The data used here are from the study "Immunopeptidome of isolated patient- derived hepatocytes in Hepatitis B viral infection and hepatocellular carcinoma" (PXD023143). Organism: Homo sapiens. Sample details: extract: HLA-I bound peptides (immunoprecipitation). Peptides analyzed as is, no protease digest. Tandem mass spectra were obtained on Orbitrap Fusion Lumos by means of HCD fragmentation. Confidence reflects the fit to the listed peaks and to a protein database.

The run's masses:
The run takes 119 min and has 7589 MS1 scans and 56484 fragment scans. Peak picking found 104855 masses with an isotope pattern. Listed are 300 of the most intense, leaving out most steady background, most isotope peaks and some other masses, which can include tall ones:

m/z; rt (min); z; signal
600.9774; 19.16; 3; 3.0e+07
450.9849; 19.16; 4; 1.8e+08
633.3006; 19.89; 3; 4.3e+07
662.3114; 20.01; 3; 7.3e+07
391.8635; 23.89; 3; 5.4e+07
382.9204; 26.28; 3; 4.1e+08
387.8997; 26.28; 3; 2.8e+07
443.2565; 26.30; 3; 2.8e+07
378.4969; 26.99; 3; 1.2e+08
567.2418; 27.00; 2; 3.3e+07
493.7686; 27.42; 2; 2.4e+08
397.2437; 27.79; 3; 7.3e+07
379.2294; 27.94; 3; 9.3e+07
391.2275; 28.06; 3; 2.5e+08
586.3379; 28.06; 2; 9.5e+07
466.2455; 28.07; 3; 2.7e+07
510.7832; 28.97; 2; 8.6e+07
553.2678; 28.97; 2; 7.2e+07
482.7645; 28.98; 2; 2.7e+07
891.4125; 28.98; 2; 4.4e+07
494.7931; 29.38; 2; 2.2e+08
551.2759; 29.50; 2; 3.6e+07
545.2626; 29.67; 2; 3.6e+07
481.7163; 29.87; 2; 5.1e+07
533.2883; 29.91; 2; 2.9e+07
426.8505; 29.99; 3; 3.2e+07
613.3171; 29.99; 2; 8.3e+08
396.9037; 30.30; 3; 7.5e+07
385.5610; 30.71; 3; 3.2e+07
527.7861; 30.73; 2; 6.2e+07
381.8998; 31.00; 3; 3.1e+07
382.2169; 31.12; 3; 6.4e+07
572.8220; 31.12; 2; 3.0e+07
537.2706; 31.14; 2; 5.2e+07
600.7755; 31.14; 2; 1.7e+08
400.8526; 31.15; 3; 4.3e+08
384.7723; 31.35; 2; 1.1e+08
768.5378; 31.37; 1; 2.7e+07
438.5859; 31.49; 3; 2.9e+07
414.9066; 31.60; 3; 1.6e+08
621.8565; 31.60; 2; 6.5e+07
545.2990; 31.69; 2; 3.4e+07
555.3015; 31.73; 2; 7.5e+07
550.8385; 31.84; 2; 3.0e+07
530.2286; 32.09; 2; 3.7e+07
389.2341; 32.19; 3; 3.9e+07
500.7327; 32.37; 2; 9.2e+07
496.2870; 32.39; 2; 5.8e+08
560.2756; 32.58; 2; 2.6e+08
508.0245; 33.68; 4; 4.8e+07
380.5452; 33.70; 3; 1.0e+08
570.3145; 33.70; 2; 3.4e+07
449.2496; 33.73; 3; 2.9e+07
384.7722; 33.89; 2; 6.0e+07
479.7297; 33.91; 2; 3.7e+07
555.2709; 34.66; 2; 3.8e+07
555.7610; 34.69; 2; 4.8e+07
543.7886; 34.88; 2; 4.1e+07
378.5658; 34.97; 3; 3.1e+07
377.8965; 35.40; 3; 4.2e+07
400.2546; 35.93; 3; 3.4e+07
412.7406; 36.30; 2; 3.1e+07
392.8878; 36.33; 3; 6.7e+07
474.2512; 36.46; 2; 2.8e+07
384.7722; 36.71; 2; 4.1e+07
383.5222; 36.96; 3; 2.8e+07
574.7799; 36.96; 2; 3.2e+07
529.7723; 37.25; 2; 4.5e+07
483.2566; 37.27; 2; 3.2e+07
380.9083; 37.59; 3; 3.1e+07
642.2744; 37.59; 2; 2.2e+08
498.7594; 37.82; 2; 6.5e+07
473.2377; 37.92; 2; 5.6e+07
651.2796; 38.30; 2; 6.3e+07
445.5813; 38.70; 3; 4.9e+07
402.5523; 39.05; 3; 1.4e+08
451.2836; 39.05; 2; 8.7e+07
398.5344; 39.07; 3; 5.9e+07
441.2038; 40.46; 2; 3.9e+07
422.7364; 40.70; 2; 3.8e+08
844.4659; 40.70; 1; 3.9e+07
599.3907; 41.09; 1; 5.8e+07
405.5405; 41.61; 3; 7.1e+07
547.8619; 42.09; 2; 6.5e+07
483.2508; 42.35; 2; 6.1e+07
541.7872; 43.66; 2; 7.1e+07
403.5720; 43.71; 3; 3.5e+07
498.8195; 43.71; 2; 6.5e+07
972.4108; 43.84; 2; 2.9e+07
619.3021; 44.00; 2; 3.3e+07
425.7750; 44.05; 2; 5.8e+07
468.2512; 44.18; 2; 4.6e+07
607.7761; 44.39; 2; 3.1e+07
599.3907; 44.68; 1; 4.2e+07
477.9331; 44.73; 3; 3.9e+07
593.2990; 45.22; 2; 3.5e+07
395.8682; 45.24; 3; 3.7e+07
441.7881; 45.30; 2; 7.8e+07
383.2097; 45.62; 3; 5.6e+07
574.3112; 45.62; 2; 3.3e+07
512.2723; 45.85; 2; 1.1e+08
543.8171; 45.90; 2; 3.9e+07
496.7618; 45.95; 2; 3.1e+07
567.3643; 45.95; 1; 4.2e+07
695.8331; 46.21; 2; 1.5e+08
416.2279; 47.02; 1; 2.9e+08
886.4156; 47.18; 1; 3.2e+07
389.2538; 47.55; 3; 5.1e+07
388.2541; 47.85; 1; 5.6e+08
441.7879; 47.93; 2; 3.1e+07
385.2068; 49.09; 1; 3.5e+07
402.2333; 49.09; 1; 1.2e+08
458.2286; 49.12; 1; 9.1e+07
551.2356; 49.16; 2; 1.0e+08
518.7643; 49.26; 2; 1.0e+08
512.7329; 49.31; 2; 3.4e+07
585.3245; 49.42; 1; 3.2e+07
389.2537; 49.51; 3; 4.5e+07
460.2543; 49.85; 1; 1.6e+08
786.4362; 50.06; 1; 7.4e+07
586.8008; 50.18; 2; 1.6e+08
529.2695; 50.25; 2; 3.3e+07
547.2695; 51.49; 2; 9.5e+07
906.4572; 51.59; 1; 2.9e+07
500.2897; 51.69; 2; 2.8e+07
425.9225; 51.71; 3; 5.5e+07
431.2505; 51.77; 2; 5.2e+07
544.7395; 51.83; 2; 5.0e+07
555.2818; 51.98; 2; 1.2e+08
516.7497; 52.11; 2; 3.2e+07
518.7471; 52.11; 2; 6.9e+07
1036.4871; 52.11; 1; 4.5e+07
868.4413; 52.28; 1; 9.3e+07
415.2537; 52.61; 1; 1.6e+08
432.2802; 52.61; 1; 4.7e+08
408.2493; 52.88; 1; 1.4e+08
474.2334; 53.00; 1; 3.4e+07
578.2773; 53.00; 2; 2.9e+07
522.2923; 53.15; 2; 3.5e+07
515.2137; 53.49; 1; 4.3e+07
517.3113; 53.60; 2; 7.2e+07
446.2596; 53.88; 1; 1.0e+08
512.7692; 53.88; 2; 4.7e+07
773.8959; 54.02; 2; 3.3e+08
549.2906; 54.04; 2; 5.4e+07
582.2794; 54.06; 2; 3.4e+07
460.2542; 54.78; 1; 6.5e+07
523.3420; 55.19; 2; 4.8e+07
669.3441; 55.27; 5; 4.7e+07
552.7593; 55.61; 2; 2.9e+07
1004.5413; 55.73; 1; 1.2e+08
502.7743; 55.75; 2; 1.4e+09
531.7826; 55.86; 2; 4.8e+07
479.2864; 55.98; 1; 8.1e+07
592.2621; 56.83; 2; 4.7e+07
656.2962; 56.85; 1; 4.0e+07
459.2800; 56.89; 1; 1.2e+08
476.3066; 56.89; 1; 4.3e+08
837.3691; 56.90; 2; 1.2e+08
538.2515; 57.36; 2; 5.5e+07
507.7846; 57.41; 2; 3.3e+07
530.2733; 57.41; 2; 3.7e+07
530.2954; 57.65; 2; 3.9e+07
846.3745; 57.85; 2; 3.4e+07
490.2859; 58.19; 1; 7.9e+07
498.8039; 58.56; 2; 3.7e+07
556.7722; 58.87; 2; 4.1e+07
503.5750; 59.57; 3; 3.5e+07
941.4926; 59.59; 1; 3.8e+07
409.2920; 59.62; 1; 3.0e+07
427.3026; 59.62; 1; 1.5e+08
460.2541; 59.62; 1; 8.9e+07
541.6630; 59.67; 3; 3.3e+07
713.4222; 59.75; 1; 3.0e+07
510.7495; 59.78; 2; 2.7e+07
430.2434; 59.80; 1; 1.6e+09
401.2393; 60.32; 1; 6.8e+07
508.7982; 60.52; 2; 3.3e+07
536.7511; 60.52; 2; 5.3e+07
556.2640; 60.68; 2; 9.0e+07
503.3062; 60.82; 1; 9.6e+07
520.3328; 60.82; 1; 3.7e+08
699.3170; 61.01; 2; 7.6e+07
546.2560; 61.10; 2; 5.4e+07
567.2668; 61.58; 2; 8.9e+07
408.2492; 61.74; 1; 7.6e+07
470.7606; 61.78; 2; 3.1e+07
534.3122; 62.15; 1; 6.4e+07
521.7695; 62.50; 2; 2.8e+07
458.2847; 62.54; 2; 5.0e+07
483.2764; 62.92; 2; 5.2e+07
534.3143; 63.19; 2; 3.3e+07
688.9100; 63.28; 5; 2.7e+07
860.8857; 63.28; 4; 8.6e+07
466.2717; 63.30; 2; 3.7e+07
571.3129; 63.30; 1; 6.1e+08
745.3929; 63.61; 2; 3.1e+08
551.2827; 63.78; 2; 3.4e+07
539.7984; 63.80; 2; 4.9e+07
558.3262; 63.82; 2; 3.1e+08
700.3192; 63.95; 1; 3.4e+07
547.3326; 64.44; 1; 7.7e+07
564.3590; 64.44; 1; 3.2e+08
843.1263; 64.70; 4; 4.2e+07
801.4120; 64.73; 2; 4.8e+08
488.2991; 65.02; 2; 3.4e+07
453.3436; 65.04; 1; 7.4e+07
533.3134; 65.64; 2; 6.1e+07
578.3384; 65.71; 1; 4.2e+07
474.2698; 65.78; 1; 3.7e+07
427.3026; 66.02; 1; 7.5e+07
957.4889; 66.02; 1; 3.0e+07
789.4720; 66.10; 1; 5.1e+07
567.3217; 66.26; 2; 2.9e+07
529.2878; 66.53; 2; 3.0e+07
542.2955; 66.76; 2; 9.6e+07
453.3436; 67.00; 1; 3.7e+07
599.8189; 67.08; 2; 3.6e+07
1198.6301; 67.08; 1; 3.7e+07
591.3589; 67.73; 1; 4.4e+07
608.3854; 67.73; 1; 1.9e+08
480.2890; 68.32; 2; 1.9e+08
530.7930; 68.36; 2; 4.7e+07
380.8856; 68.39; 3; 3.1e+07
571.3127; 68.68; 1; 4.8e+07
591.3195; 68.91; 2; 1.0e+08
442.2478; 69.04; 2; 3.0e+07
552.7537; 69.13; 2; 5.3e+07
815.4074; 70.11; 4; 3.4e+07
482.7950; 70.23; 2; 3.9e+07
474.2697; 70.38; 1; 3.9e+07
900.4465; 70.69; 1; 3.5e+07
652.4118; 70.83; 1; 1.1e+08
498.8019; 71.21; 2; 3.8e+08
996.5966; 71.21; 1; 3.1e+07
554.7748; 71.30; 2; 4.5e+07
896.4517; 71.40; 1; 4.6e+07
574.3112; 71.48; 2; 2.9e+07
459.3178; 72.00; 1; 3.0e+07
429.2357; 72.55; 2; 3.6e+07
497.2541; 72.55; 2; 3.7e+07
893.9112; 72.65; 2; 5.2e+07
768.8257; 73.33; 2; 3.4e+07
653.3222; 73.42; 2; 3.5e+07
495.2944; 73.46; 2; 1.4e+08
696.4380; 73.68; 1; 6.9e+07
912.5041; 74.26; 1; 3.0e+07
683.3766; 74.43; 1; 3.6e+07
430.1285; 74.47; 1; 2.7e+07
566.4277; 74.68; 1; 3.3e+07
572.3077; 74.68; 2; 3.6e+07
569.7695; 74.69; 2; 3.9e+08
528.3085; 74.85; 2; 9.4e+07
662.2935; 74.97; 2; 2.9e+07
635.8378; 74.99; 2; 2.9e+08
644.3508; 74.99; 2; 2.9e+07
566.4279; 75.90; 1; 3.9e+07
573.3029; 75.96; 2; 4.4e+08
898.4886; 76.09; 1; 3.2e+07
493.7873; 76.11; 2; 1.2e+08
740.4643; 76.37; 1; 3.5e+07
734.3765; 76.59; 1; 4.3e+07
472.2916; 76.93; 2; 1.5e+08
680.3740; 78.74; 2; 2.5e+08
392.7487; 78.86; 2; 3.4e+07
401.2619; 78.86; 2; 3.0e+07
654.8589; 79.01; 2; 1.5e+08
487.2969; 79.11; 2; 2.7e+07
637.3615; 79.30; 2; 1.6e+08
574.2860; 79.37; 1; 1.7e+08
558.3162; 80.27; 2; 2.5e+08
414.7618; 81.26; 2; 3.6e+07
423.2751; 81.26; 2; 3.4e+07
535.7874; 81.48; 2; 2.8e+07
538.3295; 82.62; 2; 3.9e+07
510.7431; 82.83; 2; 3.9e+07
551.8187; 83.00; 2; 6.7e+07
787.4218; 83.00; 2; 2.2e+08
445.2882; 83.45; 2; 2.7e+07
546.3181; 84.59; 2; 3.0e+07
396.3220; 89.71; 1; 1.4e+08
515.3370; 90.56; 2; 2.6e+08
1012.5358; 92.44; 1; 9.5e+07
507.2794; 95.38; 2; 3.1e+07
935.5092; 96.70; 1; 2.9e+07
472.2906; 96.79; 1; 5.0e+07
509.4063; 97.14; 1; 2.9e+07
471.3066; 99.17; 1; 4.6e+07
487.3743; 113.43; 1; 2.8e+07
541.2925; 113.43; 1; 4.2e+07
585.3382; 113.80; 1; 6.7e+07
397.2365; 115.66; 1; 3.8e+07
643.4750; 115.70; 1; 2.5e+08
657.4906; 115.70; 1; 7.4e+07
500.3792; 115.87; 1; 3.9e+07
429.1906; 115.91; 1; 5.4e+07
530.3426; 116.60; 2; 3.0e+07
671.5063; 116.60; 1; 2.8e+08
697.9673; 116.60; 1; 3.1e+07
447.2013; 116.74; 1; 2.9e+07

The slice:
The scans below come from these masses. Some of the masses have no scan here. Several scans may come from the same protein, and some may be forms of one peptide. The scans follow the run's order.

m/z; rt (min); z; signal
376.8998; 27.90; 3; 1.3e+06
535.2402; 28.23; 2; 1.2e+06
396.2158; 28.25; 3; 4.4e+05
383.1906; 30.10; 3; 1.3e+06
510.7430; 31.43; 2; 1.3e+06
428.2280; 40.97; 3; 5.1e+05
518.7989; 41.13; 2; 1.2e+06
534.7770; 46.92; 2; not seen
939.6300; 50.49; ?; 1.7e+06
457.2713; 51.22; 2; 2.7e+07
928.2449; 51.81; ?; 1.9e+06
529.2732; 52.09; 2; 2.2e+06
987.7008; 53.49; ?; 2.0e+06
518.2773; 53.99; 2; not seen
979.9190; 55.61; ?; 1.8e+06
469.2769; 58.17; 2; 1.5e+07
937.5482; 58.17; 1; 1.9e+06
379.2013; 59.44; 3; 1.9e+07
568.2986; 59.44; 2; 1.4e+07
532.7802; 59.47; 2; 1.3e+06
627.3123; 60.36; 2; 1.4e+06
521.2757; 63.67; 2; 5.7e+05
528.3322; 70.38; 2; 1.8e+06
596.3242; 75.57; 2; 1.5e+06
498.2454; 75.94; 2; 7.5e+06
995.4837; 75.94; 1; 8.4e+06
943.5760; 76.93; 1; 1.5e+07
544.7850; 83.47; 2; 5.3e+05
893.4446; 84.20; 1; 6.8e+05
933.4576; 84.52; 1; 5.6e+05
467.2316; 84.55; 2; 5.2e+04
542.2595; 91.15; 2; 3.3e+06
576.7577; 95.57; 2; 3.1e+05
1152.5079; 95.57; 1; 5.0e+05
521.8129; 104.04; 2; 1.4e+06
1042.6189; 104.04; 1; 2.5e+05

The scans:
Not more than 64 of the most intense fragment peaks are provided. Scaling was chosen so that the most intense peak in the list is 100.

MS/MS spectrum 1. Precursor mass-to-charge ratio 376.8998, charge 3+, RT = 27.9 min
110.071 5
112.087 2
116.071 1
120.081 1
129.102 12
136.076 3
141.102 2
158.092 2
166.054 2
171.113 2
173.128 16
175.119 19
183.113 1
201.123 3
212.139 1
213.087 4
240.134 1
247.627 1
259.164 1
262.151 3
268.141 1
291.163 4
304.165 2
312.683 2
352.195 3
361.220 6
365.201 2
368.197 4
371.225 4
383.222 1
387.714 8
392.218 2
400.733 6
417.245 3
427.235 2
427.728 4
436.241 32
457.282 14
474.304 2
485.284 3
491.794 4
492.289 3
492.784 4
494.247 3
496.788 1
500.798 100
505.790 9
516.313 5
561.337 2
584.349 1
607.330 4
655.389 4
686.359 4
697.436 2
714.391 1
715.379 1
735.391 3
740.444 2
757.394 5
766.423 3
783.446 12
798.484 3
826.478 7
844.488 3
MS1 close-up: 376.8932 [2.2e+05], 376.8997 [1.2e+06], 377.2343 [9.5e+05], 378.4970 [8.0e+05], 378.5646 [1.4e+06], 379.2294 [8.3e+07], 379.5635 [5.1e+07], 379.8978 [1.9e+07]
Peptide candidates: {"KSIQRVLER": 0.99}
From: Protein Niban 2 (NIBAN2, Q96TA1)
Marked peaks: 175.119 y1+, 304.165 y2+, 417.245 y3+, 516.313 y4+, 500.798 y8++, 158.092 y1-NH3+, 655.389 y5-NH3+, 783.446 y6-NH3+, 491.794 y8-H2O++, 492.289 y8-NH3++, 371.225 precursor-NH3+++, 173.128 internal SI-CO, 183.113 internal SI-H2O, 201.123 internal SI, 485.284 internal SIQR, 112.087 imm(R-NH3)

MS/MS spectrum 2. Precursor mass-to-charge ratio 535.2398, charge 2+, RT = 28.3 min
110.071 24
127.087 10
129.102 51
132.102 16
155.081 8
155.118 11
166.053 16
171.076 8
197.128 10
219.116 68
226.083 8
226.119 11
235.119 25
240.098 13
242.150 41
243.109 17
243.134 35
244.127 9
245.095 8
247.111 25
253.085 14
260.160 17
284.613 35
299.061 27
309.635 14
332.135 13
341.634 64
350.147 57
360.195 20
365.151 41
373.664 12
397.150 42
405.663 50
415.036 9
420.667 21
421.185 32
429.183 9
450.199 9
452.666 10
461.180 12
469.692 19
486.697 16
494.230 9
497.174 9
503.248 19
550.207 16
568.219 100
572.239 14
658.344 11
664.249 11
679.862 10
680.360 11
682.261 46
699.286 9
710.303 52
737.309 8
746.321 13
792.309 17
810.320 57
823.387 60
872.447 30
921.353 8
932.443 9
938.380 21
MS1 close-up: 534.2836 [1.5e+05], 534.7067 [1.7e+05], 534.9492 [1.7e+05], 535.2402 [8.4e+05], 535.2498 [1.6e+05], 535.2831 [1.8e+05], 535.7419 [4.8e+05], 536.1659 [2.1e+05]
Peptide candidates: {"HPDAM[+15.9949]NQQL": 0.99}
From: Dystonin (DST, Q03001)
Marked peaks: 132.102 y1+, 260.160 y2+, 235.119 b2+, 350.147 b3+, 421.185 b4+, 568.219 b5+, 284.613 b5++, 682.261 b6+, 341.634 b6++, 810.320 b7+, 405.663 b7++, 938.380 b8+, 469.692 b8++, 242.150 y2-H2O+, 243.134 y2-NH3+, 332.135 b3-H2O+, 550.207 b5-H2O+, 664.249 b6-H2O+, 746.321 b7-CH4SO+, 792.309 b7-H2O+, 397.150 b7-NH3++, 921.353 b8-NH3+, 461.180 b8-NH3++, 243.109 internal NQ, 110.071 imm(H)

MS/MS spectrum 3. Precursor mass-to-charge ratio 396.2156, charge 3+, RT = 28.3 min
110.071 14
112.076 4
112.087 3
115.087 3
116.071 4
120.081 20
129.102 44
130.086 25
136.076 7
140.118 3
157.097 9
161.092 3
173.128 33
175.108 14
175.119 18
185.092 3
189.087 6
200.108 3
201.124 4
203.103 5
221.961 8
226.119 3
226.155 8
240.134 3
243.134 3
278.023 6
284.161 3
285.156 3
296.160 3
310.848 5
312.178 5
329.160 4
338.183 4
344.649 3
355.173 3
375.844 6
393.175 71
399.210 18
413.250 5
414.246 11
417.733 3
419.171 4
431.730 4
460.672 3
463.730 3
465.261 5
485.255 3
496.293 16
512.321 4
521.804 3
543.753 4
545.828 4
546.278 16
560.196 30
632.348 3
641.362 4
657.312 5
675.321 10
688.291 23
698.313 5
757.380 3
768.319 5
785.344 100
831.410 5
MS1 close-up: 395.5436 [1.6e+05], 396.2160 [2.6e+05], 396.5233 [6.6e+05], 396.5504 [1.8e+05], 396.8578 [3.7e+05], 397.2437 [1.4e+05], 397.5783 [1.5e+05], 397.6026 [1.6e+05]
Peptide candidates: {"KVQGVEFSHR": 0.99}
From: Apolipoprotein B-100 (APOB, P04114)
Marked peaks: 175.119 y1+, 312.178 y2+, 399.210 y3+, 200.108 y3++, 546.278 y4+, 675.321 y5+, 831.410 y7+, 413.250 b4+, 512.321 b5+, 641.362 b6+, 657.312 y5-H2O+, 329.160 y5-H2O++, 110.071 imm(H), 112.087 imm(R-NH3), 120.081 imm(F)

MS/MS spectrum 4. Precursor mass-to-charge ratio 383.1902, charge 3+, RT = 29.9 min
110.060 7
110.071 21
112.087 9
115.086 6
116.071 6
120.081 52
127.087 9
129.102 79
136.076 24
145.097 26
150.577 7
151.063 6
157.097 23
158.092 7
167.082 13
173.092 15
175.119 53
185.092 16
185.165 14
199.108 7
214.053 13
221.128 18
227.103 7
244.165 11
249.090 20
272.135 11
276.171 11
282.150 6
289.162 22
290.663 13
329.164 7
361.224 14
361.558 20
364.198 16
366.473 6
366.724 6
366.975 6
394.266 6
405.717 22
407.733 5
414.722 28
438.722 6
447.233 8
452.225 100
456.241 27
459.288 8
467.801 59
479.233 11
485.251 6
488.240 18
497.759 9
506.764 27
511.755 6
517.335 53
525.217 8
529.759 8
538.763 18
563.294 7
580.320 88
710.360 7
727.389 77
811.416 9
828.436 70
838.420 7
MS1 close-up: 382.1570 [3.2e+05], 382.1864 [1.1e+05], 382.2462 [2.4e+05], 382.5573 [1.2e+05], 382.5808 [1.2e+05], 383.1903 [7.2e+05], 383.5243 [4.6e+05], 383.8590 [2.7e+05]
Peptide candidates: {"ATM[+15.9949]TFKYNR": 0.99}
From: Apolipoprotein B-100 (APOB, P04114)
Marked peaks: 175.119 y1+, 289.162 y2+, 452.225 y3+, 580.320 y4+, 290.663 y4++, 727.389 y5+, 364.198 y5++, 828.436 y6+, 414.722 y6++, 488.240 y7++, 538.763 y8++, 173.092 b2+, 158.092 y1-NH3+, 272.135 y2-NH3+, 563.294 y4-NH3+, 282.150 y4-NH3++, 710.360 y5-NH3+, 811.416 y6-NH3+, 405.717 y6-H2O++, 456.241 y7-CH4SO++, 479.233 y7-H2O++, 506.764 y8-CH4SO++, 529.759 y8-H2O++, 145.097 a2+, 249.090 internal TM[+15.9949], 276.171 internal FK, 112.087 imm(R-NH3), 120.081 imm(F), 136.076 imm(Y)

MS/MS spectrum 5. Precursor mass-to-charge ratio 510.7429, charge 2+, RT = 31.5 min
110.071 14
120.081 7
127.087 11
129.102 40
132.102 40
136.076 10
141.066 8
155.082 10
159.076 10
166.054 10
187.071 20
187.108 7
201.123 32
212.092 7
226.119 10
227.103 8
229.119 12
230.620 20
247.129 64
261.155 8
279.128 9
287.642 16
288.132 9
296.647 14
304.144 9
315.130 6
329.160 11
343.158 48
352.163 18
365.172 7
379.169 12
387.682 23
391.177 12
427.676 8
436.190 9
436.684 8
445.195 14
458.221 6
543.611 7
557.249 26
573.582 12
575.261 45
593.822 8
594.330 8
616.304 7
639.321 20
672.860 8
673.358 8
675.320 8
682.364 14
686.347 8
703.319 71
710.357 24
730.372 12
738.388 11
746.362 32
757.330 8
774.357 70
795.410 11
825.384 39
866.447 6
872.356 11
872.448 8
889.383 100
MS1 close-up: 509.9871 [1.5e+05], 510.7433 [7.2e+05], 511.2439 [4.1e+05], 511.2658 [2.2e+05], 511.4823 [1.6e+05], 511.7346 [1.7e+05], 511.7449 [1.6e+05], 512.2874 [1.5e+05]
Peptide candidates: {"M[+15.9949]RSPSQADI": 0.99}
From: Apolipoprotein B-100 (APOB, P04114)
Marked peaks: 132.102 y1+, 247.129 y2+, 304.144 b2+, 391.177 b3+, 575.261 b5+, 288.132 b5++, 703.319 b6+, 352.163 b6++, 774.357 b7+, 387.682 b7++, 889.383 b8+, 445.195 b8++, 229.119 y2-H2O+, 557.249 b5-H2O+, 279.128 b5-H2O++, 639.321 b6-CH4SO+, 343.158 b6-H2O++, 710.357 b7-CH4SO+, 757.330 b7-NH3+, 379.169 b7-NH3++, 825.384 b8-CH4SO+, 872.356 b8-NH3+, 436.190 b8-H2O++, 436.684 b8-NH3++, 675.320 a6+, 746.362 a7+, 159.076 internal AD-CO, 187.071 internal AD, 315.130 internal QAD

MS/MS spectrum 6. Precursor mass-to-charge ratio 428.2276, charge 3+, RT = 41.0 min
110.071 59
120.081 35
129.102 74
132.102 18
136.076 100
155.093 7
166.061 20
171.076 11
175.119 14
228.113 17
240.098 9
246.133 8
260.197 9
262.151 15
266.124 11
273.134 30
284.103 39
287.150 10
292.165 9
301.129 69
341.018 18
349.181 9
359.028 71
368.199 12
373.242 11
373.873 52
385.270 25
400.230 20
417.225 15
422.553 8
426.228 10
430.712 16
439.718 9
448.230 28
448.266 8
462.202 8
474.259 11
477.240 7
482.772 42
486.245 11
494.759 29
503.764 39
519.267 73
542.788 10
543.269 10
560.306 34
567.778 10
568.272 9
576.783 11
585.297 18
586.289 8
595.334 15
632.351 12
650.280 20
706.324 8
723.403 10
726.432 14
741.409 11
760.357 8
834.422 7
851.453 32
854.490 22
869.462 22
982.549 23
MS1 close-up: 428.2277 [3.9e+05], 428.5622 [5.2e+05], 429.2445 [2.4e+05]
Peptide candidates: {"YHQQFRYKL": 0.99}
From: Apolipoprotein B-100 (APOB, P04114)
Marked peaks: 132.102 y1+, 260.197 y2+, 726.432 y5+, 854.490 y6+, 982.549 y7+, 560.306 y8++, 373.873 y8+++, 301.129 b2+, 430.712 b6++, 567.778 b8-NH3++, 273.134 a2+, 422.553 precursor-NH3+++, 448.266 internal RYK, 595.334 internal FRYK, 110.071 imm(H), 120.081 imm(F), 136.076 imm(Y)

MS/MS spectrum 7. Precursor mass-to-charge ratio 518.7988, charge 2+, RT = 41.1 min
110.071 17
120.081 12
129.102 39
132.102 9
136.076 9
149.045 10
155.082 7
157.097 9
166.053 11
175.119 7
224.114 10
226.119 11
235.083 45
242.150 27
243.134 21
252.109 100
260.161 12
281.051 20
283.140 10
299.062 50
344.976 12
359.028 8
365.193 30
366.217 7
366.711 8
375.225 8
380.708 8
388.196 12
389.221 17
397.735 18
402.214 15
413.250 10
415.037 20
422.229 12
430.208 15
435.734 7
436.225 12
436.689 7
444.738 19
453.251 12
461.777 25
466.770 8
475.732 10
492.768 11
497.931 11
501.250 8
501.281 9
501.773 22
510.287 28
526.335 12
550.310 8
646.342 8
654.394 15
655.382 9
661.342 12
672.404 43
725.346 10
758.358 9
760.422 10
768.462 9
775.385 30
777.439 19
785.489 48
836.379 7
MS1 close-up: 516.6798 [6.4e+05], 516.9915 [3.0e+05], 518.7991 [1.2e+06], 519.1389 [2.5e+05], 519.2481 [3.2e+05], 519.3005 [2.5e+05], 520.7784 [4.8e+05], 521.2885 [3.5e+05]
Peptide candidates: {"NHLGKNLQL": 0.99}
From: Eukaryotic translation initiation factor 3 subunit H (EIF3H, O15372)
Marked peaks: 132.102 y1+, 260.161 y2+, 672.404 y6+, 785.489 y7+, 461.777 y8++, 252.109 b2+, 365.193 b3+, 550.310 b5+, 777.439 b7+, 389.221 b7++, 453.251 b8++, 242.150 y2-H2O+, 243.134 y2-NH3+, 655.382 y6-NH3+, 768.462 y7-NH3+, 235.083 b2-NH3+, 646.342 b6-H2O+, 380.708 b7-NH3++, 444.738 b8-NH3++, 224.114 a2+, 510.287 precursor-NH3++, 413.250 internal LGKN, 110.071 imm(H)

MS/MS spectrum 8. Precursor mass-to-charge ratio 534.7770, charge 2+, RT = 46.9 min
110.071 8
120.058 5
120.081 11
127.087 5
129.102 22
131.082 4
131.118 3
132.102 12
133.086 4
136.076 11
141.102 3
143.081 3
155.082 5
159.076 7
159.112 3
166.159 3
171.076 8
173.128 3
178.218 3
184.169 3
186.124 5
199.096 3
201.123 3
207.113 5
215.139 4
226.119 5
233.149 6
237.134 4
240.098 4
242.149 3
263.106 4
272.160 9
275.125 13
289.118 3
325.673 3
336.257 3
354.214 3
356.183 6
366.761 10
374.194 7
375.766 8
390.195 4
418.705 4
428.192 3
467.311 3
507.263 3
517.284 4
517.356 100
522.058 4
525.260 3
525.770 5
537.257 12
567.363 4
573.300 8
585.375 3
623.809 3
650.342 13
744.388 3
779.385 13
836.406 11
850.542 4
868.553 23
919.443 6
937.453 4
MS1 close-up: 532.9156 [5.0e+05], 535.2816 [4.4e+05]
Peptide candidates: {"HHVYLEGTL": 0.99}
From: Fructose-bisphosphate aldolase B (ALDOB, P05062) (or a close relative)
Marked peaks: 132.102 y1+, 233.149 y2+, 275.125 b2+, 374.194 b3+, 537.257 b4+, 650.342 b5+, 325.673 b5++, 779.385 b6+, 390.195 b6++, 836.406 b7+, 418.705 b7++, 937.453 b8+, 215.139 y2-H2O+, 272.160 y3-H2O+, 356.183 b3-H2O+, 919.443 b8-H2O+, 525.770 precursor-H2O++, 110.071 imm(H), 136.076 imm(Y)

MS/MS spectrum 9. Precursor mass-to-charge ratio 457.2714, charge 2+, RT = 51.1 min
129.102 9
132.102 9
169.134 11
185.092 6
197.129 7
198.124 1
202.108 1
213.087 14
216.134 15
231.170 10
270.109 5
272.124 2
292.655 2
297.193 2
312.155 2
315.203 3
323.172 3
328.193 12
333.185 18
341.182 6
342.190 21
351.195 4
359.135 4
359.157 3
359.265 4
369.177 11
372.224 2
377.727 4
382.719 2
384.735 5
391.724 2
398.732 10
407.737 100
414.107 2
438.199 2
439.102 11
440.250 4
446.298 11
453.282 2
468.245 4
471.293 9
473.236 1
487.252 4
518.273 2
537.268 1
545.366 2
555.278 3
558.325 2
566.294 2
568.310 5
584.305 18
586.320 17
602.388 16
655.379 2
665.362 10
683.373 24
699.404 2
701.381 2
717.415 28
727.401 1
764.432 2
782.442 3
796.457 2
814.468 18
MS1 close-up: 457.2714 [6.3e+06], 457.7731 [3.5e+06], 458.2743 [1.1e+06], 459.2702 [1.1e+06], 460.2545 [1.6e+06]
Peptide candidates: {"VPDGVSKVL": 0.99}
From: Apolipoprotein B-100 (APOB, P04114)
Marked peaks: 132.102 y1+, 231.170 y2+, 359.265 y3+, 446.298 y4+, 545.366 y5+, 602.388 y6+, 717.415 y7+, 814.468 y8+, 407.737 y8++, 197.129 b2+, 312.155 b3+, 369.177 b4+, 468.245 b5+, 555.278 b6+, 683.373 b7+, 342.190 b7++, 782.442 b8+, 391.724 b8++, 699.404 y7-H2O+, 796.457 y8-H2O+, 398.732 y8-H2O++, 537.268 b6-H2O+, 665.362 b7-H2O+, 333.185 b7-H2O++, 764.432 b8-H2O+, 382.719 b8-H2O++, 169.134 a2+, 341.182 a4+, 440.250 a5+, 655.379 a7+, 185.092 internal PD-CO, 198.124 internal SK-H2O, 213.087 internal PD, 216.134 internal SK, 270.109 internal PDG, 272.124 internal DGV, 297.193 internal VSK-H2O, 315.203 internal VSK, 359.157 internal DGVS, 372.224 internal GVSK, 584.305 internal PDGVSK

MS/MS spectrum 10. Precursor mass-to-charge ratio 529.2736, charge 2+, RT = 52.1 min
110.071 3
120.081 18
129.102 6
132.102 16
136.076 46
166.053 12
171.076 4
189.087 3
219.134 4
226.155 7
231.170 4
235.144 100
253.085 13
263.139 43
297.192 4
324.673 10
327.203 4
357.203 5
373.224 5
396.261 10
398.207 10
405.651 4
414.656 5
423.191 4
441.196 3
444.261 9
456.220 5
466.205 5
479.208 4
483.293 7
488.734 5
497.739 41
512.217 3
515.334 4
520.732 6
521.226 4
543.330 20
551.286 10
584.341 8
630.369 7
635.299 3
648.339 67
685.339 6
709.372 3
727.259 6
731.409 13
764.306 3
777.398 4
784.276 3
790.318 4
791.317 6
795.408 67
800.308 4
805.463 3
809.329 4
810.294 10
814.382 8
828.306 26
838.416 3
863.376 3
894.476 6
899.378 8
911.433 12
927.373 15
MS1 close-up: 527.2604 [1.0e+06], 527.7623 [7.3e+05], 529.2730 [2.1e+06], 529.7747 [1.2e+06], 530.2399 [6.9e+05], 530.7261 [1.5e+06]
Peptide candidates: {"YVFPKAVSM[+15.9949]": 0.99}
From: Apolipoprotein B-100 (APOB, P04114)
Marked peaks: 166.053 y1+, 253.085 y2+, 423.191 y4+, 551.286 y5+, 648.339 y6+, 324.673 y6++, 795.408 y7+, 398.207 y7++, 894.476 y8+, 263.139 b2+, 805.463 b7+, 189.087 y2-CH4SO+, 584.341 y6-CH4SO+, 731.409 y7-CH4SO+, 777.398 y7-H2O+, 235.144 a2+, 226.155 internal PK, 297.192 internal PKA, 373.224 internal FPK, 396.261 internal PKAV, 444.261 internal FPKA, 483.293 internal PKAVS, 120.081 imm(F), 136.076 imm(Y)

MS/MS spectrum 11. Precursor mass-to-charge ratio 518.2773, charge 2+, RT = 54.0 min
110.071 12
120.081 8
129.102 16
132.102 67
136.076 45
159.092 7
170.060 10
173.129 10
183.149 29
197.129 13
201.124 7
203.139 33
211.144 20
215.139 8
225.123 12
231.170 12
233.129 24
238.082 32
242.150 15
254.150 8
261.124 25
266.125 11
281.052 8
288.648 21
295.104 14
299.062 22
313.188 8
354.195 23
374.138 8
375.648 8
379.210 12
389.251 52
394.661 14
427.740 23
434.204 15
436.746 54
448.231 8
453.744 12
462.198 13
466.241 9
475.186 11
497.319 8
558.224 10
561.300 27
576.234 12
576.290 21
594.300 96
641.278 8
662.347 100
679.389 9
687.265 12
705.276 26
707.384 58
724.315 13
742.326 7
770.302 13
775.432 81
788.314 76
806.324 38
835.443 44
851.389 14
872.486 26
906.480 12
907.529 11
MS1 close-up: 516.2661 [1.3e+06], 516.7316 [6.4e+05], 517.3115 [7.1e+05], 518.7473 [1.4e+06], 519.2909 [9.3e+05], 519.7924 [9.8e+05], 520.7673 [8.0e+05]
Peptide candidates: {"YPLTGDTRL": 0.99}
From: Apolipoprotein B-100 (APOB, P04114)
Marked peaks: 132.102 y1+, 389.251 y3+, 561.300 y5+, 662.347 y6+, 775.432 y7+, 872.486 y8+, 436.746 y8++, 261.124 b2+, 379.210 y7-H2O++, 427.740 y8-H2O++, 233.129 a2+, 136.076 imm(Y)

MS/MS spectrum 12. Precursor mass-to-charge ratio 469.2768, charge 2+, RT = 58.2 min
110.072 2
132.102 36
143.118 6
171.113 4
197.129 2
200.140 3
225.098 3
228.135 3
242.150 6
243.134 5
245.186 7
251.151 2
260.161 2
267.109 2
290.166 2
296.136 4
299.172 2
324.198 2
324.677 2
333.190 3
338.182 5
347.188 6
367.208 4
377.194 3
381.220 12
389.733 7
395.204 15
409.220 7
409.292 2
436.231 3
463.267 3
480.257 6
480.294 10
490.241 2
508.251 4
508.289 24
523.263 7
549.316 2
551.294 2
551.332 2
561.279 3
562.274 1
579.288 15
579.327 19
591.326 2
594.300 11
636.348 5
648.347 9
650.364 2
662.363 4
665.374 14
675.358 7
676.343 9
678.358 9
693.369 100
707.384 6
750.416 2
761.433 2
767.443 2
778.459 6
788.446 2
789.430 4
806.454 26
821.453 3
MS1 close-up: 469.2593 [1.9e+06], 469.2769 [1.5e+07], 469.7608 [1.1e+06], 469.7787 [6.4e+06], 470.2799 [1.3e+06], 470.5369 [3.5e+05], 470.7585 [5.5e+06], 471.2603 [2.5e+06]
Peptide candidates: {"VASHIANIL": 0.99}
From: Apolipoprotein B-100 (APOB, P04114)
Marked peaks: 132.102 y1+, 245.186 y2+, 767.443 y7+, 171.113 b2+, 395.204 b4+, 508.289 b5+, 579.327 b6+, 290.166 b6++, 693.369 b7+, 347.188 b7++, 806.454 b8+, 750.416 y7-NH3+, 821.453 y8-NH3+, 377.194 b4-H2O+, 675.358 b7-H2O+, 676.343 b7-NH3+, 338.182 b7-H2O++, 788.446 b8-H2O+, 789.430 b8-NH3+, 143.118 a2+, 367.208 a4+, 480.294 a5+, 551.332 a6+, 665.374 a7+, 778.459 a8+, 200.140 internal NI-CO, 225.098 internal SH, 228.135 internal NI, 251.151 internal HI, 296.136 internal ASH, 299.172 internal IAN, 409.220 internal ASHI, 436.231 internal HIAN, 110.072 imm(H)

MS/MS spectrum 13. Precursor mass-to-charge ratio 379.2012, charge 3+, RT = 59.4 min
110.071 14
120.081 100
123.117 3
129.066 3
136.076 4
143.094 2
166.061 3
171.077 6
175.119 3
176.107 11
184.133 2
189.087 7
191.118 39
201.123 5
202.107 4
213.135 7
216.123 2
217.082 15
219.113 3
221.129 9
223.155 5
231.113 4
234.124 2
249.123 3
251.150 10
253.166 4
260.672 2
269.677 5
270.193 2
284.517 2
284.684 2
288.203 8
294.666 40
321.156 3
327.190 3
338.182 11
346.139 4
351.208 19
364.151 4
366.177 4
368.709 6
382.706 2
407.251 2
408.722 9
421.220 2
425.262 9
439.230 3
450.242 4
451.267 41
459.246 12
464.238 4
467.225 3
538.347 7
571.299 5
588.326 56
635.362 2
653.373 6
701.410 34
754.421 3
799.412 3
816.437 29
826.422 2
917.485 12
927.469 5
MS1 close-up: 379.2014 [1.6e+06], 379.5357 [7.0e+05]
Peptide candidates: {"AFTDLHLRY": 0.99}
From: Apolipoprotein B-100 (APOB, P04114)
Marked peaks: 338.182 y2+, 451.267 y3+, 588.326 y4+, 294.666 y4++, 701.410 y5+, 351.208 y5++, 816.437 y6+, 408.722 y6++, 917.485 y7+, 459.246 y7++, 219.113 b2+, 321.156 y2-NH3+, 571.299 y4-NH3+, 799.412 y6-NH3+, 450.242 y7-H2O++, 191.118 a2+, 189.087 internal TD-CO, 217.082 internal TD, 221.129 internal FT-CO, 223.155 internal LH-CO, 231.113 internal FT-H2O, 249.123 internal FT, 251.150 internal LH, 270.193 internal LR, 346.139 internal FTD-H2O, 364.151 internal FTD, 366.177 internal DLH, 407.251 internal HLR, 467.225 internal TDLH, 110.071 imm(H), 120.081 imm(F), 136.076 imm(Y)

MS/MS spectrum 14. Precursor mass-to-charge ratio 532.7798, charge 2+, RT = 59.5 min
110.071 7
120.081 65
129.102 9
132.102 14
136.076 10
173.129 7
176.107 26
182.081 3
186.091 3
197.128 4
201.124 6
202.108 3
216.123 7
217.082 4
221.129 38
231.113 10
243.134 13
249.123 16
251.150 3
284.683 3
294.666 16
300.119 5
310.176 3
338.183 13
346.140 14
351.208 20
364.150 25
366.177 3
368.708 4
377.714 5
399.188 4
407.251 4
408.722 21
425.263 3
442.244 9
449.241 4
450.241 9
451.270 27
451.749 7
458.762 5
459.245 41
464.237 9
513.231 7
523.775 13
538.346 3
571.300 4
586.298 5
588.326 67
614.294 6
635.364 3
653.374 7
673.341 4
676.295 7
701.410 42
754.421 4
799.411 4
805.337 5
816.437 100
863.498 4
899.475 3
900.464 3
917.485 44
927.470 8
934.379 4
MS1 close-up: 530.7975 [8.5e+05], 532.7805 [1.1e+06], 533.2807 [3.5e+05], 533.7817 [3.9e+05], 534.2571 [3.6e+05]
Against scan 13, the neutral mass is about 71.04 Da lighter. The peaks in common include scan 13's y4+, y4++, y5+, y5++, y6+, y6++, y7+ and y7++.
Peptide candidates: {"FTDLHLRY": 0.99}
From: Apolipoprotein B-100 (APOB, P04114)
Marked peaks: 182.081 y1+, 338.183 y2+, 451.270 y3+, 588.326 y4+, 294.666 y4++, 701.410 y5+, 351.208 y5++, 816.437 y6+, 408.722 y6++, 917.485 y7+, 459.245 y7++, 249.123 b2+, 364.150 b3+, 614.294 b5+, 442.244 b7++, 571.300 y4-NH3+, 799.411 y6-NH3+, 899.475 y7-H2O+, 900.464 y7-NH3+, 450.241 y7-H2O++, 231.113 b2-H2O+, 346.140 b3-H2O+, 221.129 a2+, 586.298 a5+, 523.775 precursor-H2O++, 217.082 internal TD, 251.150 internal LH, 366.177 internal DLH, 407.251 internal HLR, 110.071 imm(H), 120.081 imm(F), 136.076 imm(Y)

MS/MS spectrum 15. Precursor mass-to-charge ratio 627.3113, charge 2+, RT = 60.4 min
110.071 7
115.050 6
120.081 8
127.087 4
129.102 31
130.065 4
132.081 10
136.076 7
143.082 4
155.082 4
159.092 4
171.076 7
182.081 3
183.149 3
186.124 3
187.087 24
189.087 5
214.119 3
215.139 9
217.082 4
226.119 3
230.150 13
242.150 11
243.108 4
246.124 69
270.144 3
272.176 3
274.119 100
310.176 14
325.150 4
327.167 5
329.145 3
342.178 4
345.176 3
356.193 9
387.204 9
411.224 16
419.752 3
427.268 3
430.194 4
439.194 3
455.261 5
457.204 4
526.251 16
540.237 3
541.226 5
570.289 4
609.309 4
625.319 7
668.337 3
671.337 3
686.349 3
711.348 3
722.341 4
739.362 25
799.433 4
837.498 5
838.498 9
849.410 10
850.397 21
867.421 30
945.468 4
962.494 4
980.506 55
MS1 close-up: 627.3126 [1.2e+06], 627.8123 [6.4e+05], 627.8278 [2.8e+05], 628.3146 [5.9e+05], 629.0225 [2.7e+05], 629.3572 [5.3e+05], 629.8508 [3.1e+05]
Peptide candidates: {"SWIQNVDTKY": 0.99}
From: Apolipoprotein B-100 (APOB, P04114)
Marked peaks: 182.081 y1+, 310.176 y2+, 411.224 y3+, 526.251 y4+, 625.319 y5+, 739.362 y6+, 867.421 y7+, 980.506 y8+, 274.119 b2+, 387.204 b3+, 722.341 y6-NH3+, 849.410 y7-H2O+, 850.397 y7-NH3+, 962.494 y8-H2O+, 711.348 b6-NH3+, 246.124 a2+, 186.124 internal NV-CO, 189.087 internal DT-CO, 214.119 internal NV, 217.082 internal DT, 230.150 internal TK, 242.150 internal IQ, 243.108 internal QN, 327.167 internal DTK-H2O, 329.145 internal NVD, 342.178 internal QNV, 345.176 internal DTK, 356.193 internal IQN, 430.194 internal NVDT, 455.261 internal IQNV, 457.204 internal QNVD, 136.076 imm(Y), 159.092 imm(W)

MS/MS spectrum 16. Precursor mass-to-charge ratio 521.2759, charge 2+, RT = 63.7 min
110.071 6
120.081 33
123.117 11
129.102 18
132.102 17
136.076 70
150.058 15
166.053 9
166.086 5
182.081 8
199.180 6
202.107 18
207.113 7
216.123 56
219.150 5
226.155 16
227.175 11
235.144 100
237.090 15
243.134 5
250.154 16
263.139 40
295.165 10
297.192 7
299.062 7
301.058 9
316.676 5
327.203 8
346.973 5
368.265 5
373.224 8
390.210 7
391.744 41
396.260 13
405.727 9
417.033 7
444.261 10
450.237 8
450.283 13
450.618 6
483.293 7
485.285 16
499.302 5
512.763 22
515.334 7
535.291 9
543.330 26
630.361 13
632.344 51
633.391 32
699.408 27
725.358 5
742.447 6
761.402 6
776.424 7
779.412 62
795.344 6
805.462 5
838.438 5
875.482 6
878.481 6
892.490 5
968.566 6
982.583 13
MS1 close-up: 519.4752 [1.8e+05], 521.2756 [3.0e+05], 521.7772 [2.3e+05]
Relative to scan 10, the neutral mass is about 16.00 Da lighter. Recurring here: that scan's b2+ and b7+. Shifted by that mass, divided by the ion's charge: scan 10's y1+ to 150.058, y2+ to 237.090, y5+ to 535.291, y6+ to 632.344, y6++ to 316.676.
Peptide candidates: {"YVFPKAVSM": 0.99}
From: Apolipoprotein B-100 (APOB, P04114)
Marked peaks: 150.058 y1+, 237.090 y2+, 535.291 y5+, 632.344 y6+, 316.676 y6++, 779.412 y7+, 390.210 y7++, 878.481 y8+, 263.139 b2+, 805.462 b7+, 892.490 b8+, 761.402 y7-H2O+, 235.144 a2+, 512.763 precursor-NH3++, 226.155 internal PK, 297.192 internal PKA, 373.224 internal FPK, 396.260 internal PKAV, 444.261 internal FPKA, 483.293 internal PKAVS, 120.081 imm(F), 136.076 imm(Y)

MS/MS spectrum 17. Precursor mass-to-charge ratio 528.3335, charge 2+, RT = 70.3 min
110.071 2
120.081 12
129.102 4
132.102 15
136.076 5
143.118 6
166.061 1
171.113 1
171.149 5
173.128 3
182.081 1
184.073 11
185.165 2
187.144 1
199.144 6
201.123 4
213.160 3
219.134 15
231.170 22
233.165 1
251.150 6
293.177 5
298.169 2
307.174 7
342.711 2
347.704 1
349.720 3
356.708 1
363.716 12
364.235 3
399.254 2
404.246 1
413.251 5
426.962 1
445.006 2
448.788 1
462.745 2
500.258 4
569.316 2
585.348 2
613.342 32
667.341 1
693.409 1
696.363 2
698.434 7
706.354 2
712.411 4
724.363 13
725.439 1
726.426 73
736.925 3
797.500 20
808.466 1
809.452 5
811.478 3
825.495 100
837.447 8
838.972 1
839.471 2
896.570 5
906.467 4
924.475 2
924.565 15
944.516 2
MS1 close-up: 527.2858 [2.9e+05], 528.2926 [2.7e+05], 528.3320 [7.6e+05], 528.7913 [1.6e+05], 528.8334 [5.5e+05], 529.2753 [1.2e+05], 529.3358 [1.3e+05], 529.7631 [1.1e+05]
Peptide candidates: {"NRQTIIVVL": 0.98}
From: Apolipoprotein B-100 (APOB, P04114)
Marked peaks: 132.102 y1+, 231.170 y2+, 500.258 b4+, 613.342 b5+, 307.174 b5++, 726.426 b6+, 363.716 b6++, 825.495 b7+, 413.251 b7++, 924.565 b8+, 213.160 y2-H2O+, 298.169 b5-H2O++, 808.466 b7-NH3+, 404.246 b7-H2O++, 585.348 a5+, 698.434 a6+, 797.500 a7+, 896.570 a8+, 171.149 internal VV-CO, 199.144 internal VV

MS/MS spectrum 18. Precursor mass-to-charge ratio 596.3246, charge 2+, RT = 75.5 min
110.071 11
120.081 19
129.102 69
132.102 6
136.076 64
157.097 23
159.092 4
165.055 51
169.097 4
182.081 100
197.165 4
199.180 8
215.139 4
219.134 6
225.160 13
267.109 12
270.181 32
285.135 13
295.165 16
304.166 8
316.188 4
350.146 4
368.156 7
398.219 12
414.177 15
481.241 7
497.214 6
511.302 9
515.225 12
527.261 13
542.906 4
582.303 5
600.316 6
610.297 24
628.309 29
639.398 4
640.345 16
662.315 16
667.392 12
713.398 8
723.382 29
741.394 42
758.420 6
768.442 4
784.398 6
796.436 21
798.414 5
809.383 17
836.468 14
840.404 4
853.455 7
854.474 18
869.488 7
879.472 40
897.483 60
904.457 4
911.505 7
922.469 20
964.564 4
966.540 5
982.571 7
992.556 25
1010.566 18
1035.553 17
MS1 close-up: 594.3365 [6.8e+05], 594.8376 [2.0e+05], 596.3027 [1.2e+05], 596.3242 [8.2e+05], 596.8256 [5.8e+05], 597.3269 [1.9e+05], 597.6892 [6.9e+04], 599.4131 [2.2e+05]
Peptide candidates: {"GVILFHETLY": 0.99}
From: Fructose-bisphosphate aldolase B (ALDOB, P05062) (or a close relative)
Marked peaks: 182.081 y1+, 295.165 y2+, 662.315 y5+, 809.383 y6+, 922.469 y7+, 1035.553 y8+, 157.097 b2+, 270.181 b3+, 667.392 b6+, 796.436 b7+, 897.483 b8+, 1010.566 b9+, 904.457 y7-H2O+, 879.472 b8-H2O+, 992.556 b9-H2O+, 129.102 a2+, 639.398 a6+, 768.442 a7+, 869.488 a8+, 982.571 a9+, 215.139 internal TL, 267.109 internal HE, 285.135 internal FH, 350.146 internal HET-H2O, 368.156 internal HET, 398.219 internal LFH, 414.177 internal FHE, 481.241 internal HETL, 511.302 internal ILFH, 515.225 internal FHET, 527.261 internal LFHE, 110.071 imm(H), 120.081 imm(F), 136.076 imm(Y)

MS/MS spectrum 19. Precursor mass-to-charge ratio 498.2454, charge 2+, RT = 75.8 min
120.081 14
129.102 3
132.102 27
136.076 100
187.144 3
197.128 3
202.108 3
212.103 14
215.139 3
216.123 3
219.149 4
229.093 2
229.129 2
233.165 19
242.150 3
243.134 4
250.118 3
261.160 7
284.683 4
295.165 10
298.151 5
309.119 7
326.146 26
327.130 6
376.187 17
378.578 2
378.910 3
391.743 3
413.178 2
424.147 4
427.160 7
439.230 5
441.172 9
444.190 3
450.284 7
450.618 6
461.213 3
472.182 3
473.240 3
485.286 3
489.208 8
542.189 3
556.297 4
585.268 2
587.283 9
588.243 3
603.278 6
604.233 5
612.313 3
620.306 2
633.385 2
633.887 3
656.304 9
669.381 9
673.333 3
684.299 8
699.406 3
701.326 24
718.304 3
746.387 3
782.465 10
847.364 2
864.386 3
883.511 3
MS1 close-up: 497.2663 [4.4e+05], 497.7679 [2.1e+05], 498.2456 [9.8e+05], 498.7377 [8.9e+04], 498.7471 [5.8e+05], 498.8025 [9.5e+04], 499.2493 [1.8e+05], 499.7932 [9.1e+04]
Peptide candidates: {"IFDPNNYL": 0.99}
From: Apolipoprotein B-100 (APOB, P04114)
Marked peaks: 132.102 y1+, 295.165 y2+, 620.306 y5+, 261.160 b2+, 376.187 b3+, 473.240 b4+, 587.283 b5+, 701.326 b6+, 864.386 b7+, 603.278 y5-NH3+, 718.304 y6-NH3+, 684.299 b6-NH3+, 847.364 b7-NH3+, 233.165 a2+, 673.333 a6+, 212.103 internal PN, 229.093 internal NN, 326.146 internal PNN, 327.130 internal DPN, 441.172 internal DPNN, 489.208 internal PNNY, 120.081 imm(F), 136.076 imm(Y)

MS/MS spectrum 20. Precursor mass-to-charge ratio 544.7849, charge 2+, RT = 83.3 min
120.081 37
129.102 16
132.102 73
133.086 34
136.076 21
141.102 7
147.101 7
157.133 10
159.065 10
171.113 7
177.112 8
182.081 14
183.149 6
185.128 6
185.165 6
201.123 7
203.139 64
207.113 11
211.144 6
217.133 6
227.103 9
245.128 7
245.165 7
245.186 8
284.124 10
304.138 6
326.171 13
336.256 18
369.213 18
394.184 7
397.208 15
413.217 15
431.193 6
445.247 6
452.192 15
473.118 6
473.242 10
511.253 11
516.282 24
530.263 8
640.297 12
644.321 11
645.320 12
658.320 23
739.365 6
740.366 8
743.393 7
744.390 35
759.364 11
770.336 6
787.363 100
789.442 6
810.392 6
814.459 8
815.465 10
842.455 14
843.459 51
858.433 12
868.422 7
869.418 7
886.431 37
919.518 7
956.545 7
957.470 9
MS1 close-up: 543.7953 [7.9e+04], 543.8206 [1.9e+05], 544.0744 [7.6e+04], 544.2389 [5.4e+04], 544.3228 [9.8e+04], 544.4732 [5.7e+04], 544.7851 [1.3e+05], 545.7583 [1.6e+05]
Peptide candidates: {"FPDLGQEVAL": 0.99}
From: Apolipoprotein B-100 (APOB, P04114)
Marked peaks: 132.102 y1+, 203.139 y2+, 245.128 b2+, 473.242 b4+, 530.263 b5+, 658.320 b6+, 787.363 b7+, 886.431 b8+, 957.470 b9+, 185.128 y2-H2O+, 770.336 b7-NH3+, 868.422 b8-H2O+, 217.133 a2+, 445.247 a4+, 759.364 a7+, 858.433 a8+, 171.113 internal LG, 326.171 internal PDL, 511.253 internal PDLGQ, 640.297 internal PDLGQE, 120.081 imm(F), 869.418 b8-H2O+ M+1

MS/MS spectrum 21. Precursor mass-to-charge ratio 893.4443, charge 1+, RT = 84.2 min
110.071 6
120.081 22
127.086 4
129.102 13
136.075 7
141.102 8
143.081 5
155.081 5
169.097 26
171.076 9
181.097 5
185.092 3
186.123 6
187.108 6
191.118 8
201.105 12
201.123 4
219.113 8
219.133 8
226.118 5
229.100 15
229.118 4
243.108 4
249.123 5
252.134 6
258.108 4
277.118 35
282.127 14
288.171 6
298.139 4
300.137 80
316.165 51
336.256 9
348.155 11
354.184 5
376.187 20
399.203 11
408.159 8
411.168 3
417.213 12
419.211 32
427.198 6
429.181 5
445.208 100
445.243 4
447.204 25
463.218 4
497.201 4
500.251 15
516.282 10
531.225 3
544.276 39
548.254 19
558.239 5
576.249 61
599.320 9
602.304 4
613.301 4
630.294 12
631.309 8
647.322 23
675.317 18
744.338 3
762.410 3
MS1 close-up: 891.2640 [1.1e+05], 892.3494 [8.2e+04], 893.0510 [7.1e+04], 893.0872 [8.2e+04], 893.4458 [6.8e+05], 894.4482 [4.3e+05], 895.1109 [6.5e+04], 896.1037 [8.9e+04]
Peptide candidates: {"MPAFEVSL": 0.99}
From: Apolipoprotein B-100 (APOB, P04114)
Marked peaks: 219.133 y2+, 762.410 y7+, 229.100 b2+, 300.137 b3+, 447.204 b4+, 576.249 b5+, 675.317 b6+, 201.123 y2-H2O+, 558.239 b5-H2O+, 744.338 b7-H2O+, 201.105 a2+, 419.211 a4+, 548.254 a5+, 647.322 a6+, 316.165 internal PAF, 348.155 internal AFE, 376.187 internal FEV, 445.208 internal PAFE, 463.218 internal FEVS, 544.276 internal PAFEV, 631.309 internal PAFEVS, 120.081 imm(F)

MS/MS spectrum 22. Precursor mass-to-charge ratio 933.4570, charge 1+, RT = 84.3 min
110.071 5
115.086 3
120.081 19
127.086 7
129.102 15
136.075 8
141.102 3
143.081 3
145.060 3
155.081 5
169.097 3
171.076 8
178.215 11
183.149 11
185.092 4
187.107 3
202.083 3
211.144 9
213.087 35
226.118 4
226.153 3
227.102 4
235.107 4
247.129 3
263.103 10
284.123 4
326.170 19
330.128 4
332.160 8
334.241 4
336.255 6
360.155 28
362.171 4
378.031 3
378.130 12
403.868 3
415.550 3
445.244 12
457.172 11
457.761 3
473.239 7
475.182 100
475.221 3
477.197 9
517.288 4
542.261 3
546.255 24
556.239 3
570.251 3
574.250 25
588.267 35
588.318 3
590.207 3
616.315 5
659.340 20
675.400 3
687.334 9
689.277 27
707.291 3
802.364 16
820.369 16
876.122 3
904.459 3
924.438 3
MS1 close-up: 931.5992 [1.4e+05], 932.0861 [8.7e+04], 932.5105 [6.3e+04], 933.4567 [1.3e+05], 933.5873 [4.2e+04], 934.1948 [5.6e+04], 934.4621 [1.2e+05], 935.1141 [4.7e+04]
Peptide candidates: {"IPDFDVDL": 0.98}
From: Apolipoprotein B-100 (APOB, P04114)
Marked peaks: 247.129 y2+, 820.369 y7+, 211.144 b2+, 326.170 b3+, 473.239 b4+, 588.267 b5+, 687.334 b6+, 802.364 b7+, 570.251 b5-H2O+, 183.149 a2+, 445.244 a4+, 659.340 a6+, 330.128 internal DVD, 360.155 internal PDF, 362.171 internal FDV, 378.130 internal DFD, 475.182 internal PDFD, 477.197 internal DFDV, 574.250 internal PDFDV, 689.277 internal PDFDVD, 120.081 imm(F)

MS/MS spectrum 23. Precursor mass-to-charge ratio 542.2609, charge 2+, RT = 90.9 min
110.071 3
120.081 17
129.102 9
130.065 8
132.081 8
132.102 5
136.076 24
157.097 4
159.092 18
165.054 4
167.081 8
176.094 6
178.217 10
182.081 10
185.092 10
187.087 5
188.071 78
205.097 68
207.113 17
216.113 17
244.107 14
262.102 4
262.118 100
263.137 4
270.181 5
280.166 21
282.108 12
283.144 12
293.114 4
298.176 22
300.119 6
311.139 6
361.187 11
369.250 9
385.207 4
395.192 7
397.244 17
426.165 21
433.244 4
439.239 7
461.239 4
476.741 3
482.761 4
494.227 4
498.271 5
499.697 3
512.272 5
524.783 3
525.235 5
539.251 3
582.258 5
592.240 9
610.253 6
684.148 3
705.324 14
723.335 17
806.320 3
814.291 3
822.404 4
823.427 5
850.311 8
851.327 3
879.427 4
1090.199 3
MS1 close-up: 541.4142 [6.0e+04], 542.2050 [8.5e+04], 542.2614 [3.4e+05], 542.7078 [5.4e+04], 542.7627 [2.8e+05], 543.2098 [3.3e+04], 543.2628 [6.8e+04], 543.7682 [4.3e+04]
Peptide candidates: {"YFDPSIVGW": 0.99}
From: Apolipoprotein B-100 (APOB, P04114)
Marked peaks: 205.097 y1+, 262.118 y2+, 361.187 y3+, 311.139 b2+, 426.165 b3+, 610.253 b5+, 723.335 b6+, 822.404 b7+, 879.427 b8+, 187.087 y1-H2O+, 244.107 y2-H2O+, 592.240 b5-H2O+, 705.324 b6-H2O+, 283.144 a2+, 582.258 a5+, 129.102 internal VG-CO, 157.097 internal VG, 167.081 internal PS-H2O, 185.092 internal PS, 270.181 internal IVG, 280.166 internal PSI-H2O, 282.108 internal DPS-H2O, 298.176 internal PSI, 300.119 internal DPS, 397.244 internal PSIV, 120.081 imm(F), 136.076 imm(Y), 159.092 imm(W)

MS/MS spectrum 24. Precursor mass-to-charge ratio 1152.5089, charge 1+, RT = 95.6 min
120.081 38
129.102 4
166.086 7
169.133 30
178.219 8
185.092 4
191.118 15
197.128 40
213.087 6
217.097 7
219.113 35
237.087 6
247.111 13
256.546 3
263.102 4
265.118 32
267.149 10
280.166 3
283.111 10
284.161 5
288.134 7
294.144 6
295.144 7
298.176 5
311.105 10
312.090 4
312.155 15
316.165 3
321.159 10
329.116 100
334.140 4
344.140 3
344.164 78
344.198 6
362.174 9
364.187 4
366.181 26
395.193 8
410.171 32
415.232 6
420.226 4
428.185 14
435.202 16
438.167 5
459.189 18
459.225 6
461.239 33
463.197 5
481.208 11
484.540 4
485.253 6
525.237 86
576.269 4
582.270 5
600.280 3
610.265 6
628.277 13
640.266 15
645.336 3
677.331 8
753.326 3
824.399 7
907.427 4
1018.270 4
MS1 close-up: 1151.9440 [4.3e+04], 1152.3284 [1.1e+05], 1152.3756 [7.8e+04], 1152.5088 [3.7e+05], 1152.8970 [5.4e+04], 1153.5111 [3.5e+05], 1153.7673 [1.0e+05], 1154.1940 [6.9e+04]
Peptide candidates: {"FAFFDPVM[+15.9949]Y": 0.99}
From: E3 ubiquitin-protein ligase UBR5 (UBR5, O95071)
Marked peaks: 329.116 y2+, 428.185 y3+, 525.237 y4+, 640.266 y5+, 219.113 b2+, 366.181 b3+, 628.277 b5+, 824.399 b7+, 265.118 y2-CH4SO+, 311.105 y2-H2O+, 364.187 y3-CH4SO+, 461.239 y4-CH4SO+, 576.269 y5-CH4SO+, 610.265 b5-H2O+, 191.118 a2+, 600.280 a5+, 312.155 internal DPV, 344.164 internal PVM[+15.9949], 410.171 internal FFD, 459.189 internal DPVM[+15.9949], 459.225 internal FDPV, 481.208 internal AFFD, 120.081 imm(F)

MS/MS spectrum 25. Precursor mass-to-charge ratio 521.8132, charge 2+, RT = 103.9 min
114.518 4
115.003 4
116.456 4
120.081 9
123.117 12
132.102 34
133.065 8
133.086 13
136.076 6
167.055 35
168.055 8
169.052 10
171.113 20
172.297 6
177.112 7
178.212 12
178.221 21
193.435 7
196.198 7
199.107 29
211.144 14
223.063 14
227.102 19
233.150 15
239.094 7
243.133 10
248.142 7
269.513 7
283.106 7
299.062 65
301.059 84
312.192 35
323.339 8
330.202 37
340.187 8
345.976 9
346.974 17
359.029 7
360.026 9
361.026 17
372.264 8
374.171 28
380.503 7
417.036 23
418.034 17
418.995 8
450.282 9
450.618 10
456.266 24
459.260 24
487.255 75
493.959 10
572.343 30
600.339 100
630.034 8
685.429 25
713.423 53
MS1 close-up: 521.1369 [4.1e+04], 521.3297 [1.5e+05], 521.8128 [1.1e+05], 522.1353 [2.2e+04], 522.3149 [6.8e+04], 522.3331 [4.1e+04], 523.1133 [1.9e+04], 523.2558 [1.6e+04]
Peptide candidates: {"IPEFIIPTL": 0.99}
From: Apolipoprotein B-100 (APOB, P04114)
Marked peaks: 132.102 y1+, 233.150 y2+, 330.202 y3+, 211.144 b2+, 340.187 b3+, 487.255 b4+, 600.339 b5+, 713.423 b6+, 685.429 y6-H2O+, 312.192 a3+, 459.260 a4+, 572.343 a5+, 374.171 internal PEF, 120.081 imm(F)

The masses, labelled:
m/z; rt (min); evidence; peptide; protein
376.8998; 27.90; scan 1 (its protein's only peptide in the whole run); KSIQRVLER; NIBAN2 (rests on one peptide)
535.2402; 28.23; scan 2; HPDAM[+15.9949]NQQL; DST
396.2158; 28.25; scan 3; KVQGVEFSHR; APOB
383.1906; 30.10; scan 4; ATM[+15.9949]TFKYNR; APOB
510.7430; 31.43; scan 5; M[+15.9949]RSPSQADI; APOB
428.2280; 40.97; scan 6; YHQQFRYKL; APOB
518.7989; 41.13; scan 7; NHLGKNLQL; EIF3H
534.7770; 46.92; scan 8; HHVYLEGTL; ALDOB (or a close relative)
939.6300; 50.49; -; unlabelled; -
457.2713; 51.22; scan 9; VPDGVSKVL; APOB
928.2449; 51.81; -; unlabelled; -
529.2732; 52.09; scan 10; YVFPKAVSM[+15.9949]; APOB
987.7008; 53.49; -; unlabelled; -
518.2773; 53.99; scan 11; YPLTGDTRL; APOB
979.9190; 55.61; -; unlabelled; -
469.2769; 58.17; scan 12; VASHIANIL; APOB
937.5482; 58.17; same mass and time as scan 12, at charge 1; VASHIANIL; APOB
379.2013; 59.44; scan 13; AFTDLHLRY; APOB
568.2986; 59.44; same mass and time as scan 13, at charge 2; AFTDLHLRY; APOB
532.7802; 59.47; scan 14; FTDLHLRY; APOB
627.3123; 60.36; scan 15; SWIQNVDTKY; APOB
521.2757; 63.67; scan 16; YVFPKAVSM; APOB
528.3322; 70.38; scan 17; NRQTIIVVL; APOB
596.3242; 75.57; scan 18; GVILFHETLY; ALDOB (or a close relative)
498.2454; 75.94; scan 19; IFDPNNYL; APOB
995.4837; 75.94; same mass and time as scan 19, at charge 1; IFDPNNYL; APOB
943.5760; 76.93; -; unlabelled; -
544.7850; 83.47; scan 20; FPDLGQEVAL; APOB
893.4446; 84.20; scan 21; MPAFEVSL; APOB
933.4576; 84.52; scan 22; IPDFDVDL; APOB
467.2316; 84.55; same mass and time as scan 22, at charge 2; IPDFDVDL; APOB
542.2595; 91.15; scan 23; YFDPSIVGW; APOB
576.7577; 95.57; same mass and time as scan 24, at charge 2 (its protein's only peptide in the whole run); FAFFDPVM[+15.9949]Y; UBR5 (rests on one peptide)
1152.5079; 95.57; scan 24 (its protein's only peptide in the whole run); FAFFDPVM[+15.9949]Y; UBR5 (rests on one peptide)
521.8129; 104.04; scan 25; IPEFIIPTL; APOB
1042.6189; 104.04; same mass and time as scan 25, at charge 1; IPEFIIPTL; APOB

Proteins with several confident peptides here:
- Scans 3, 4, 5, 6, 9, 10, 11, 12, 13, 14, 15, 16, 17, 19, 20, 21, 22, 23 and 25: 18 peptides of Apolipoprotein B-100 (APOB, P04114). These scans cover residues 566-574, 593-601, 660-667, 726-734, 993-1001, 1047-1055, 1066-1073, 1858-1867, 2084-2092, 2247-2256, 2597-2604, 2718-2726, 3272-3280, 3613-3622, 3982-3990, 4388-4396 and 4491-4499 of its 4563 residues.
- Scans 8 and 18: 2 peptides of Fructose-bisphosphate aldolase B (ALDOB, P05062). These scans cover residues 76-85 and 220-228 of its 364 residues. Each could also come from a close relative.